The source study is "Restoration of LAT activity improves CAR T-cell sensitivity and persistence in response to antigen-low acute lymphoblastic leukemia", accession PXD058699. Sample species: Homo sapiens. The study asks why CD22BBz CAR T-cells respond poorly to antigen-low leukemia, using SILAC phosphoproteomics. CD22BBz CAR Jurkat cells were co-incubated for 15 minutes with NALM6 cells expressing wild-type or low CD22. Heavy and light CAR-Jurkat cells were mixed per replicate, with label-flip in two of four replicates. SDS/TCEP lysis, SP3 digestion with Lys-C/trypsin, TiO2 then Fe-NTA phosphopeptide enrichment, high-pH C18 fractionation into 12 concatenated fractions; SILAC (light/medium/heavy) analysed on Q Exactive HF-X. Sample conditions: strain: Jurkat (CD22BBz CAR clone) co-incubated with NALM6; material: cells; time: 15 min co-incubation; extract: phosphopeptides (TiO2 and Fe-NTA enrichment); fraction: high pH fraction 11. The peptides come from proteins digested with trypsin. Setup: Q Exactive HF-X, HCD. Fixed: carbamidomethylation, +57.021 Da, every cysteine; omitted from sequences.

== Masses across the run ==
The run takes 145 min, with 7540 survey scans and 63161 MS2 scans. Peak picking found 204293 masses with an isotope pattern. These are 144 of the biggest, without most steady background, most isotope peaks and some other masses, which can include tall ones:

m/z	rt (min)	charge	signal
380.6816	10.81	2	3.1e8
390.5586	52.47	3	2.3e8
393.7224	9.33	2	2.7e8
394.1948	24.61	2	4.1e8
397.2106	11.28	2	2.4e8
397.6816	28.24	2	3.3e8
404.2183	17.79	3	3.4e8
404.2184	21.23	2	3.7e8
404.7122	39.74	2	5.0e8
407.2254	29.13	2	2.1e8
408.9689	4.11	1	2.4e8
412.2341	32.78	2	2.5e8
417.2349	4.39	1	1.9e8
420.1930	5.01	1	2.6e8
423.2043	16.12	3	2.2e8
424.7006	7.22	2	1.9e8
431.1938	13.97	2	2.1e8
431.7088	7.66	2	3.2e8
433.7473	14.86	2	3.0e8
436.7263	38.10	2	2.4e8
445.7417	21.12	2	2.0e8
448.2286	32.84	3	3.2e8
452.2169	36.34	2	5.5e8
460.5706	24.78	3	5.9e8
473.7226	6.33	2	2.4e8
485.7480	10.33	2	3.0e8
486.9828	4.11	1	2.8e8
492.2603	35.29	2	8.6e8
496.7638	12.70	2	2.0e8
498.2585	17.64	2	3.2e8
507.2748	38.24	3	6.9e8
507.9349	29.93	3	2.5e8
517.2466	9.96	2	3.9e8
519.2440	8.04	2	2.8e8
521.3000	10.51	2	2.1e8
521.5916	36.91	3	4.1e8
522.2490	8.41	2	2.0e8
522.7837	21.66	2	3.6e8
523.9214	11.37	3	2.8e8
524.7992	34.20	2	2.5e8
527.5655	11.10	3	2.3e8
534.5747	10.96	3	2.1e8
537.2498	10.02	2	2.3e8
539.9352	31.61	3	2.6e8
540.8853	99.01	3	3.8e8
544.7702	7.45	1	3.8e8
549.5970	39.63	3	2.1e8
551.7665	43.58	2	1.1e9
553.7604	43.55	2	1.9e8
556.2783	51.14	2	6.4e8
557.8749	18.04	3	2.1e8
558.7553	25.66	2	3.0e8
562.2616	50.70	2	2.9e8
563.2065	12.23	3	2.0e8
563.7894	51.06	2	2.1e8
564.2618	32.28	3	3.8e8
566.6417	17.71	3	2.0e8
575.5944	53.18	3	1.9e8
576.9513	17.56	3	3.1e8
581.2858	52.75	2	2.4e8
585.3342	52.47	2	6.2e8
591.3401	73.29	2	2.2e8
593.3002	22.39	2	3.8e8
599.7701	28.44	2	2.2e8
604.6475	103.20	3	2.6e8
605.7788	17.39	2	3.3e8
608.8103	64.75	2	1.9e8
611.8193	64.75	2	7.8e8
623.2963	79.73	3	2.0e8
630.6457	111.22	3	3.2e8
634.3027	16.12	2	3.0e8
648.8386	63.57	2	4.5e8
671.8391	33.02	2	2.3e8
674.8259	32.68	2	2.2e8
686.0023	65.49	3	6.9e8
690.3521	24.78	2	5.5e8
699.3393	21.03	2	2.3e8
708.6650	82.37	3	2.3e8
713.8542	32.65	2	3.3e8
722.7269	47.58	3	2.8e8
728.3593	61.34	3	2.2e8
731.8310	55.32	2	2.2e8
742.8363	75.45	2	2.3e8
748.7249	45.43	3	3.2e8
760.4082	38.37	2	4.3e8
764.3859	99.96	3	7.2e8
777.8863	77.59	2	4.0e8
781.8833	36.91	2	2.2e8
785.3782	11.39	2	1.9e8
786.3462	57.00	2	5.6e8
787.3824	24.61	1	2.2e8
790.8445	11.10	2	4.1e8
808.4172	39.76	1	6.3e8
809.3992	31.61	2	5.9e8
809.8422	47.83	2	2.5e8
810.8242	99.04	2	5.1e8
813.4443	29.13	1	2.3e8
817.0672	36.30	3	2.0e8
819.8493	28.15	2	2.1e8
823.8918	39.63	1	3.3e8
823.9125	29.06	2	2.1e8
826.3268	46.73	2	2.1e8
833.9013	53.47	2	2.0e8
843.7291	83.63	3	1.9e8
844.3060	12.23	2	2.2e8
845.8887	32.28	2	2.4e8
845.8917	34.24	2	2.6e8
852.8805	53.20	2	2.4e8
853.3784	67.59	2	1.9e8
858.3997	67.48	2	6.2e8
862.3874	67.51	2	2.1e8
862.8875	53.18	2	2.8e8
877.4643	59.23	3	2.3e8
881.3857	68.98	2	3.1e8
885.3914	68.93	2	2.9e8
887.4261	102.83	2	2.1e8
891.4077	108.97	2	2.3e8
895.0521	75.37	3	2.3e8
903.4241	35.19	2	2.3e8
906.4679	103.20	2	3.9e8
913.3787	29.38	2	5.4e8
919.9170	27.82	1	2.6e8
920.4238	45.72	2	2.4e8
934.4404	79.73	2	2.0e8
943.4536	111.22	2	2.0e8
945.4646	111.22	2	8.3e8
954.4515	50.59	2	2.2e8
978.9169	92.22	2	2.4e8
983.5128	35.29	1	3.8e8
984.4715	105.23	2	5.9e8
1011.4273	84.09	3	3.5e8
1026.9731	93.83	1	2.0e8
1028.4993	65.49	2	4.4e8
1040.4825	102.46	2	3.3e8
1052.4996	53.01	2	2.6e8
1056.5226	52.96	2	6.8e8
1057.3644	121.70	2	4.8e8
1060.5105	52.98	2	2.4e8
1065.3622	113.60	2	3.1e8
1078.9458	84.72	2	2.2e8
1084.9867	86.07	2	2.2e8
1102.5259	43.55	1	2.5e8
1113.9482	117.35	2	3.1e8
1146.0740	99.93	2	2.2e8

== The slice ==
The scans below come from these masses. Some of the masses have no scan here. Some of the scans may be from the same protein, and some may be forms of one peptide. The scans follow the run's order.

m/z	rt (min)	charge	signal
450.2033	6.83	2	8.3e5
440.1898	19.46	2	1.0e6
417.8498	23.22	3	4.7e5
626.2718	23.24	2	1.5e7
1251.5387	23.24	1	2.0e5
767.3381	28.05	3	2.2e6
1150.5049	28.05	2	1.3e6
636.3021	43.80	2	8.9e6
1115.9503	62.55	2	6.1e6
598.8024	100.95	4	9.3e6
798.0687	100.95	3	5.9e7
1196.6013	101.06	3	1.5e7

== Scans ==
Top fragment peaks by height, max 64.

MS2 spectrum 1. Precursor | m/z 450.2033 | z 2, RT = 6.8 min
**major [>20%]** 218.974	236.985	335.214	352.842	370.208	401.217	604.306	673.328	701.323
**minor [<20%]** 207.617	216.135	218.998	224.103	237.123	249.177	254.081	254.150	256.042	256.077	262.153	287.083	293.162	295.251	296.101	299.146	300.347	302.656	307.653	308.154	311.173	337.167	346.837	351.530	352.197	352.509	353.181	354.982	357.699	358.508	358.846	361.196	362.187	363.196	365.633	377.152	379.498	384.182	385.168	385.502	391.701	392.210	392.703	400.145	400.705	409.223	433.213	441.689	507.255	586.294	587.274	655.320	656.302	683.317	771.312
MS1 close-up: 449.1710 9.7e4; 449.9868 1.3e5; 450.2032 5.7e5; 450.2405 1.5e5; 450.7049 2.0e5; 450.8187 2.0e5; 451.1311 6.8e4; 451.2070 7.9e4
Plausible peptides:
1) KS(ph)PGSTSR - 99%
Peak labels: {"y2": 262.153, "y3": 363.196, "y5": 507.255, "y6": 604.306, "y6^2": 302.656, "y7": 771.312, "b2": 296.101, "y6-18": 586.294, "y6-17": 587.274, "y7-98": 673.328, "y7-98^2": 337.167, "y7-18^2": 377.152, "b4-98": 352.197, "precursor-98^2": 401.217, "precursor-17^2": 441.689}

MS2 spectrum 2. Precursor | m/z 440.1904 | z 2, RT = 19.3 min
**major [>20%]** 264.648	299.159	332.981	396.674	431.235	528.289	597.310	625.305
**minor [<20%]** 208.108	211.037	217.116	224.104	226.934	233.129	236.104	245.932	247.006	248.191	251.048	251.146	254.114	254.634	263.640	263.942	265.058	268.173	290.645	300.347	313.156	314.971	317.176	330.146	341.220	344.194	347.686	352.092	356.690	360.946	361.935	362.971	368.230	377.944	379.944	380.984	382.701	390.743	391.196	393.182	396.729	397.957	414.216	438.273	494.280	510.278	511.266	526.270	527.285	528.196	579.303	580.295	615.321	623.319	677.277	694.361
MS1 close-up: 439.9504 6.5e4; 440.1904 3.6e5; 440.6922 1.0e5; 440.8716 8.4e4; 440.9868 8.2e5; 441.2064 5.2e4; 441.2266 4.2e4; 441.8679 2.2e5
Plausible peptides:
1) SPS(ph)PYSR(+6) - 99%
Peak labels: {"y2": 268.173, "y3": 431.235, "y4": 528.289, "y4^2": 264.648, "y6^2": 396.674, "b3": 352.092, "y2-17": 251.146, "y4-18": 510.278, "y4-17": 511.266, "y5-98": 597.310, "y5-18": 677.277, "y5-98^2": 299.159, "y6-98": 694.361, "y6-98^2": 347.686, "b3-98": 254.114, "internal PS(ph)": 265.058}

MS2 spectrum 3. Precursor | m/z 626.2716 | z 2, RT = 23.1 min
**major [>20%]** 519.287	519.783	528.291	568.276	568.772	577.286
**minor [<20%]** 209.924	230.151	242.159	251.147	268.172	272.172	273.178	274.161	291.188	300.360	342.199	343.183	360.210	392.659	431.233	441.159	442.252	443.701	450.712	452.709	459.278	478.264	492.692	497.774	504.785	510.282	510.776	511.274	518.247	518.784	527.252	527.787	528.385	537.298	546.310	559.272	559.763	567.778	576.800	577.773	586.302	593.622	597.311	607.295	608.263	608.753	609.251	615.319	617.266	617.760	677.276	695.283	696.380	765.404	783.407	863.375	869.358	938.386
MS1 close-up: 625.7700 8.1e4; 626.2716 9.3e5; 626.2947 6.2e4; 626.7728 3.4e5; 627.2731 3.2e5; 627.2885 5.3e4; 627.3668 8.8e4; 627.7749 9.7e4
Plausible peptides:
1) QR(+6)S(ph)VS(ph)PYSR(+6) - 99%
Peak labels: {"y2": 268.172, "y3": 431.233, "y4": 528.291, "y5": 695.283, "b2": 291.188, "b7^2": 492.692, "y2-17": 251.147, "y4-18": 510.282, "y5-98": 597.311, "y5-18": 677.276, "y6-98": 696.380, "y7-98": 863.375, "b2-18": 273.178, "b2-17": 274.161, "b3-98": 360.210, "b3-17": 441.159, "b4-98": 459.278, "b7-98^2": 443.701, "precursor-98^2": 577.286, "precursor-18^2": 617.266, "precursor-17^2": 617.760}

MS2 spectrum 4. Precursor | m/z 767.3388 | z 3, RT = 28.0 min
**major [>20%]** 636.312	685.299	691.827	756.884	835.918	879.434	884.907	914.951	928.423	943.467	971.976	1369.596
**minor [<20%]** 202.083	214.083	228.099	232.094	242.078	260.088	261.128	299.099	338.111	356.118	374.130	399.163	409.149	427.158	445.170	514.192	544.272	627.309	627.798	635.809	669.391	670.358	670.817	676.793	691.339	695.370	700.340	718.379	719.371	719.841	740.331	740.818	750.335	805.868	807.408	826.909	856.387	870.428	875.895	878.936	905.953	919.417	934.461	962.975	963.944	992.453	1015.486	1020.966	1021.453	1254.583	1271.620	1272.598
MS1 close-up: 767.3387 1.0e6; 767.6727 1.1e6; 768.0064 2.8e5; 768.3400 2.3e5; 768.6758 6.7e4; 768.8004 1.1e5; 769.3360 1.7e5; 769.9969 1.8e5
Plausible peptides:
1) DGSGGASGTLQPSS(ph)GGGSSNSR(+6)ER(+6) - 60%
2) DGSGGASGTLQPS(ph)SGGGSSNSR(+6)ER(+6) - 10%
3) DGSGGASGTLQPSSGGGSSNS(ph)R(+6)ER(+6) - 5%
4) DGSGGASGTLQPSSGGGSS(ph)NSR(+6)ER(+6) - 5%
The doubt is over which residue is modified.
Peak labels, assuming the first: {"y13": 1369.596, "y13^2": 685.299, "y15^2": 805.868, "y16^2": 856.387, "y17^2": 884.907, "y18^2": 928.423, "y19^2": 963.944, "y20^2": 992.453, "y21^2": 1020.966, "b3": 260.088, "b5": 374.130, "b6": 445.170, "y9-18": 943.467, "y11-98^2": 544.272, "y13-98": 1271.620, "y13-98^2": 636.312, "y13-17^2": 676.793, "y14-98^2": 700.340, "y14-18^2": 740.331, "y14-17^2": 740.818, "y15-98^2": 756.884, "y16-98^2": 807.408, "y17-98^2": 835.918, "y17-18^2": 875.895, "y18-98^2": 879.434, "y18-18^2": 919.417, "y19-98^2": 914.951, "y21-98^2": 971.976, "y22-98^2": 1015.486, "b3-18": 242.078, "b4-18": 299.099, "b5-18": 356.118, "b6-18": 427.158, "b7-18": 514.192, "a3": 232.094, "internal SN": 202.083}

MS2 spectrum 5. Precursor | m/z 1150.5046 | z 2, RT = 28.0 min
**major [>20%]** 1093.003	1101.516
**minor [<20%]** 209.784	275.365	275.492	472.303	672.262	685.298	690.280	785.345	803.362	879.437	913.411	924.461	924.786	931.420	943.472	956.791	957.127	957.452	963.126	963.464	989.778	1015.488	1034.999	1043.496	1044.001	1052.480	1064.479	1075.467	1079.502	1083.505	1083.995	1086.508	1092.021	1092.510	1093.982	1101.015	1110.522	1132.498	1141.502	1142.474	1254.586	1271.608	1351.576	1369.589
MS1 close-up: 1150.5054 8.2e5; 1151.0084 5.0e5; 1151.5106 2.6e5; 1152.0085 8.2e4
Plausible peptides:
1) DGSGGASGTLQPS(ph)SGGGSSNSR(+6)ER(+6) - 20%
2) DGSGGASGTLQPSSGGGSSNS(ph)R(+6)ER(+6) - 20%
3) DGSGGASGTLQPSSGGGSS(ph)NSR(+6)ER(+6) - 15%
4) DGSGGASGTLQPSSGGGS(ph)SNSR(+6)ER(+6) - 15%
The doubt is over which residue is modified.
Peak labels, assuming the first: {"y3": 472.303, "y13": 1369.589, "y13^2": 685.298, "y22^2": 1064.479, "y23^2": 1093.003, "b9": 690.280, "b10": 803.362, "b11": 931.420, "y9-18": 943.472, "y13-98": 1271.608, "y13-18": 1351.576, "y18-98^2": 879.437, "y22-98^2": 1015.488, "y23-98^2": 1044.001, "y23-18^2": 1083.995, "b9-18": 672.262, "b10-18": 785.345, "b11-18": 913.411, "precursor-98^2": 1101.516, "precursor-18^2": 1141.502}

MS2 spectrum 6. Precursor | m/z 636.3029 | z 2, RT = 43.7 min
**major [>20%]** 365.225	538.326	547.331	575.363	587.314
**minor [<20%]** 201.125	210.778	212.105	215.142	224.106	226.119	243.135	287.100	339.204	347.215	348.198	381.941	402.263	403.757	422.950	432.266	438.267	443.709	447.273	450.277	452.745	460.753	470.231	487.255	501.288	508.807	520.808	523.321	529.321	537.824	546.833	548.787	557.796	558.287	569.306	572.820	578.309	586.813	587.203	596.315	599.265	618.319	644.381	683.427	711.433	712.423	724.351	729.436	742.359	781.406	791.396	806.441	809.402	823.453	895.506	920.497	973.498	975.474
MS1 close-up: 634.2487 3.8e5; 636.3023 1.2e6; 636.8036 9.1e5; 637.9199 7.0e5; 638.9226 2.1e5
Plausible peptides:
1) SLS(ph)R(+6)S(ph)PLPSR(+6) - 95%
Peak labels: {"y3": 365.225, "y5": 575.363, "y6": 742.359, "y7^2": 452.745, "b2": 201.125, "y3-18": 347.215, "y3-17": 348.198, "y6-98": 644.381, "y6-18": 724.351, "y7-98^2": 403.757, "y8-98": 973.498, "y8-98^2": 487.255, "b4-98": 432.266, "b5-98": 599.265, "b7-98": 809.402, "precursor-98^2": 587.314}

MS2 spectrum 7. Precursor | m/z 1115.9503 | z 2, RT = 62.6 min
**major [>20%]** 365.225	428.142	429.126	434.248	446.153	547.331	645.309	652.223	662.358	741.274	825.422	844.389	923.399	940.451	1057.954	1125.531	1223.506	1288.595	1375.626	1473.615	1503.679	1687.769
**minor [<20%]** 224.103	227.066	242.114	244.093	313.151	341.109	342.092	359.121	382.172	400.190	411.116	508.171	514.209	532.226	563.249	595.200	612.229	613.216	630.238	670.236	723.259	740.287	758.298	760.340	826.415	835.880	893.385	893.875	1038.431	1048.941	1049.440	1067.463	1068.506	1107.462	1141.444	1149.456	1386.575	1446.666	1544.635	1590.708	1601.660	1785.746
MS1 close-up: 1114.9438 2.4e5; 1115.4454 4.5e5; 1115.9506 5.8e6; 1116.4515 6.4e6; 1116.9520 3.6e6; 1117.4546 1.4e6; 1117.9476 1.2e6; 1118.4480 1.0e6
Plausible peptides:
1) QDDSPSGASYGQDYDLS(ph)PSR(+6) - 98%
Peak labels: {"y3": 365.225, "y4": 532.226, "y5": 645.309, "y6": 760.340, "y7": 923.399, "y8": 1038.431, "y10": 1223.506, "y11": 1386.575, "y12": 1473.615, "y13": 1544.635, "y14": 1601.660, "y16": 1785.746, "y16^2": 893.385, "b2": 244.093, "b3": 359.121, "b4": 446.153, "b6": 630.238, "b8": 758.298, "y4-98": 434.248, "y4-18": 514.209, "y5-98": 547.331, "y6-98": 662.358, "y7-98": 825.422, "y8-98": 940.451, "y9-98": 1068.506, "y9-17": 1149.456, "y10-98": 1125.531, "y11-98": 1288.595, "y12-98": 1375.626, "y13-98": 1446.666, "y14-98": 1503.679, "y15-98": 1590.708, "y16-98": 1687.769, "y16-98^2": 844.389, "b2-17": 227.066, "b3-18": 341.109, "b3-17": 342.092, "b4-18": 428.142, "b4-17": 429.126, "b6-18": 612.229, "b6-17": 613.216, "b7-17": 670.236, "b8-18": 740.287, "b8-17": 741.274, "internal PSG-18": 224.103, "internal PSG": 242.114, "internal PSGA": 313.151, "internal PSGASY": 563.249}

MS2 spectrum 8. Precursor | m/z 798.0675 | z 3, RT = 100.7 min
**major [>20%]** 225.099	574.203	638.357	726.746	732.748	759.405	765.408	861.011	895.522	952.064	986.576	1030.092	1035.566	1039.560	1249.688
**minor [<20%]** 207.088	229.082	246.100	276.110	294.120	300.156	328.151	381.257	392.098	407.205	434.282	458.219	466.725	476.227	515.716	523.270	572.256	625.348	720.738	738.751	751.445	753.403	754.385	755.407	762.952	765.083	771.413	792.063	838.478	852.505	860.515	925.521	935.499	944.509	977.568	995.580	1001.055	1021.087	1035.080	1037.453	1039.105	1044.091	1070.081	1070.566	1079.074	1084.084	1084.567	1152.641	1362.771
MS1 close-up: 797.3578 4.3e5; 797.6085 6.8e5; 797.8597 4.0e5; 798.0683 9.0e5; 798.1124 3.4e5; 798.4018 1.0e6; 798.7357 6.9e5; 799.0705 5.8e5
Plausible peptides:
1) HSS(ph)IS(ph)PVR(+6)LPLNSSLGAELSR(+6) - 98%
Peak labels: {"y3": 381.257, "y6": 638.357, "y7": 751.445, "y8": 838.478, "y9": 925.521, "y10": 1039.560, "y11": 1152.641, "y12": 1249.688, "y12^2": 625.348, "y13": 1362.771, "y14^2": 762.952, "y16^2": 861.011, "y17^2": 944.509, "y18^2": 1001.055, "y19^2": 1084.567, "b2": 225.099, "b3": 392.098, "b8^2": 515.716, "b9^2": 572.256, "y16-17^2": 852.505, "y17-98^2": 895.522, "y17-18^2": 935.499, "y18-98^2": 952.064, "y19-98^2": 1035.566, "y20-98^2": 1079.074, "b2-18": 207.088, "b3-98": 294.120, "b4-98": 407.205, "b5-98": 574.203, "b8-98^2": 466.725, "b9-98^2": 523.270, "precursor-98^3": 765.408, "precursor-18^3": 792.063}

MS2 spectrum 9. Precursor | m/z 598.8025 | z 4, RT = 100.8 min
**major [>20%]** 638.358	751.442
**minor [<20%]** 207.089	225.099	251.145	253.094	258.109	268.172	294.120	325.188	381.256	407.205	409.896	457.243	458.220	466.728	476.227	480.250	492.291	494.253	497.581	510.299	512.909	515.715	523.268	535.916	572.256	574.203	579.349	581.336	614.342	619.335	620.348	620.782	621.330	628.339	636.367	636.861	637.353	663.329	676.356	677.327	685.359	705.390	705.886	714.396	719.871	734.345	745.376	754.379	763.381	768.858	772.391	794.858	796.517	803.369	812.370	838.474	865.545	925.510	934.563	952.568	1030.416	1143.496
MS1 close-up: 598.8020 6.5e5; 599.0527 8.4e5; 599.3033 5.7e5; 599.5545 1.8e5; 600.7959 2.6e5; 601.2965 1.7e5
The same neutral mass as scan 8, in a different charge state and at about the same time. Recurring here: that scan's b2, b8^2, b9^2, y3, y6, y7, y8 and y9.
Plausible peptides:
1) HSS(ph)IS(ph)PVR(+6)LPLNSSLGAELSR(+6) - 90%
2) HS(ph)SIS(ph)PVR(+6)LPLNSSLGAELSR(+6) - 5%
The doubt is over which residue is modified.
Peak labels, assuming the first: {"y2": 268.172, "y3": 381.256, "y4": 510.299, "y5": 581.336, "y6": 638.358, "y7": 751.442, "y8": 838.474, "y9": 925.510, "b2": 225.099, "b4^2": 253.094, "b8": 1030.416, "b8^2": 515.715, "b9^2": 572.256, "b10^2": 620.782, "b11^2": 677.327, "b12^2": 734.345, "y2-17": 251.145, "y4-18": 492.291, "y6-18": 620.348, "y6-17": 621.330, "b2-18": 207.089, "b3-98": 294.120, "b4-98": 407.205, "b5-98": 574.203, "b8-98^2": 466.728, "b9-98^2": 523.268, "b11-98^2": 628.339, "b12-98^2": 685.359, "b13-18^2": 768.858, "b14-98^2": 772.391, "b14-18^2": 812.370, "internal GAE": 258.109, "internal PLN": 325.188}

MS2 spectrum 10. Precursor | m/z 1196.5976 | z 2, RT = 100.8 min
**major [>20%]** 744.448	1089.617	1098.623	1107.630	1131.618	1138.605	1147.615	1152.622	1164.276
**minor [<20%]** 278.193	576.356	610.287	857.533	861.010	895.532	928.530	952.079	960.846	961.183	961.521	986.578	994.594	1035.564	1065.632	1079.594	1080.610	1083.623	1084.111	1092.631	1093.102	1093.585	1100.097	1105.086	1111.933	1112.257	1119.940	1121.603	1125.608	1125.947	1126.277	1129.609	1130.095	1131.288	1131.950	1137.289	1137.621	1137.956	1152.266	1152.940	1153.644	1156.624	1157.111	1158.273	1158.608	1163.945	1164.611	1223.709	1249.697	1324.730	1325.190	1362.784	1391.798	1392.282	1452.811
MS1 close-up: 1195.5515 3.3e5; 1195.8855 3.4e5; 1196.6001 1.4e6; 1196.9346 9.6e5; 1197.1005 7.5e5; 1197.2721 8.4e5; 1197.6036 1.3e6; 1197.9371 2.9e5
Plausible peptides:
1) HSS(ph)IS(ph)PVR(+6)LPLNSSLGAELSR(+6) - 45%
2) HS(ph)SIS(ph)PVR(+6)LPLNSSLGAELSR(+6) - 25%
The doubt is over which residue is modified.
Peak labels, assuming the first: {"y11": 1152.622, "y12": 1249.697, "y13": 1362.784, "y16^2": 861.010, "y17-98^2": 895.532, "y18-98^2": 952.079, "y19-98^2": 1035.564, "precursor-98^2": 1147.615}

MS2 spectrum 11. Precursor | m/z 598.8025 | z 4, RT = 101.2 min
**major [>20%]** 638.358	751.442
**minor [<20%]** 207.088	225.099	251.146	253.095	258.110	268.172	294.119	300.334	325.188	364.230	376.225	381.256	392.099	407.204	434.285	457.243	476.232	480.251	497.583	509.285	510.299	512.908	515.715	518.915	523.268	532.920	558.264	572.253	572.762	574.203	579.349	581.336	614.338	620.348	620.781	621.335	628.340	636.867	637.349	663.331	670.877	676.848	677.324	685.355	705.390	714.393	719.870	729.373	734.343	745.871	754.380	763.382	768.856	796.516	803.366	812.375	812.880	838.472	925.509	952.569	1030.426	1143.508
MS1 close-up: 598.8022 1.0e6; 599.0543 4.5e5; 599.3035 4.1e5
The same precursor as scan 9 and at about the same time. Shared peaks include scan 9's y2, y3, y4, y5, y6, y7, y8 and y9.
Plausible peptides:
1) HSS(ph)IS(ph)PVR(+6)LPLNSSLGAELSR(+6) - 90%
2) HS(ph)SIS(ph)PVR(+6)LPLNSSLGAELSR(+6) - 5%
The doubt is over which residue is modified.
Peak labels, assuming the first: {"y2": 268.172, "y3": 381.256, "y4": 510.299, "y5": 581.336, "y6": 638.358, "y7": 751.442, "y7^2": 376.225, "y8": 838.472, "y9": 925.509, "b2": 225.099, "b3": 392.099, "b4^2": 253.095, "b8": 1030.426, "b8^2": 515.715, "b9": 1143.508, "b9^2": 572.253, "b10^2": 620.781, "b11^2": 677.324, "b12^2": 734.343, "b13^3": 518.915, "y2-17": 251.146, "y3-17": 364.230, "y6-18": 620.348, "y6-17": 621.335, "b2-18": 207.088, "b3-98": 294.119, "b4-98": 407.204, "b5-98": 574.203, "b9-98^2": 523.268, "b11-98^2": 628.340, "b12-98^2": 685.355, "b13-18^2": 768.856, "b14-18^2": 812.375, "internal GAE": 258.110, "internal PLN": 325.188, "b14-18^2 13C": 812.880}

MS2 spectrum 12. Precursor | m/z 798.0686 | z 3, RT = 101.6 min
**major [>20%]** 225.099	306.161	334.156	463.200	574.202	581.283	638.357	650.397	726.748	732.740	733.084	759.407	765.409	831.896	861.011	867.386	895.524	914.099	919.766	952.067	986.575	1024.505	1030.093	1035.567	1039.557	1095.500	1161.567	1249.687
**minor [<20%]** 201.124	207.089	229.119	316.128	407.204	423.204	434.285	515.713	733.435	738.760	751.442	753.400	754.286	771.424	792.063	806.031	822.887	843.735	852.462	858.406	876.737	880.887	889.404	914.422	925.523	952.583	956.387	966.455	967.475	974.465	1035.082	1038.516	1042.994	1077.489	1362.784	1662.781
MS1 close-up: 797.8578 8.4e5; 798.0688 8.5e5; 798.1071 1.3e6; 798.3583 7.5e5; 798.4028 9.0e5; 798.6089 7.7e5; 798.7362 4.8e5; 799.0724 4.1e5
The same neutral mass as scan 9, at another charge. Recurring here: scan 9's b2, b8^2, y6 and y7.
Plausible peptides:
1) HSS(ph)IS(ph)PVR(+6)LPLNSSLGAELSR(+6) - 90%
Peak labels: {"y6": 638.357, "y7": 751.442, "y10": 1039.557, "y12": 1249.687, "y13": 1362.784, "y16^2": 861.011, "b2": 225.099, "b8^2": 515.713, "y7-18": 733.435, "y17-98^2": 895.524, "y18-98^2": 952.067, "y19-98^2": 1035.567, "b2-18": 207.089, "b4-98": 407.204, "b5-98": 574.202, "precursor-98^3": 765.409, "precursor-18^3": 792.063}

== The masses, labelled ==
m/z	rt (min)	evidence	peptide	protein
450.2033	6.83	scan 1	KS(ph)PGSTSR	CDK12
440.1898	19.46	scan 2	SPS(ph)PYSR(+6)	CDK12 (or a close relative)
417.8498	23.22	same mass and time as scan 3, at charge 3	QR(+6)S(ph)VS(ph)PYSR(+6)	CDK12
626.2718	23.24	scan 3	QR(+6)S(ph)VS(ph)PYSR(+6)	CDK12
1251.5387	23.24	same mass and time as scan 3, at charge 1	QR(+6)S(ph)VS(ph)PYSR(+6)	CDK12
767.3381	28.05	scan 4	DGSGGASGTLQPSS(ph)GGGSSNSR(+6)ER(+6) (site uncertain)	CDK12
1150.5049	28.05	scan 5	DGSGGASGTLQPS(ph)SGGGSSNSR(+6)ER(+6) (only a guess)	CDK12, if the peptide is right
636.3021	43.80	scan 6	SLS(ph)R(+6)S(ph)PLPSR(+6)	CDK12
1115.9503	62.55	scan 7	QDDSPSGASYGQDYDLS(ph)PSR(+6)	CDK12
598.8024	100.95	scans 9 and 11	HSS(ph)IS(ph)PVR(+6)LPLNSSLGAELSR(+6) (site uncertain)	CDK12
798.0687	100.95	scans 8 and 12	HSS(ph)IS(ph)PVR(+6)LPLNSSLGAELSR(+6)	CDK12
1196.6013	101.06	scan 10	HSS(ph)IS(ph)PVR(+6)LPLNSSLGAELSR(+6) (only a guess)	CDK12, if the peptide is right

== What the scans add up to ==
- Scans 1, 2, 3, 4, 6, 7, 8, 9, 11 and 12: 7 peptides of Cyclin-dependent kinase 12 (CDK12, Q9NYV4). These scans cover residues 12-35, 233-252, 264-271, 291-297, 299-307, 341-350 and 381-401 of its 1490 residues. 1 of the peptides could also come from a close relative. Scans 5 and 10 may belong here too.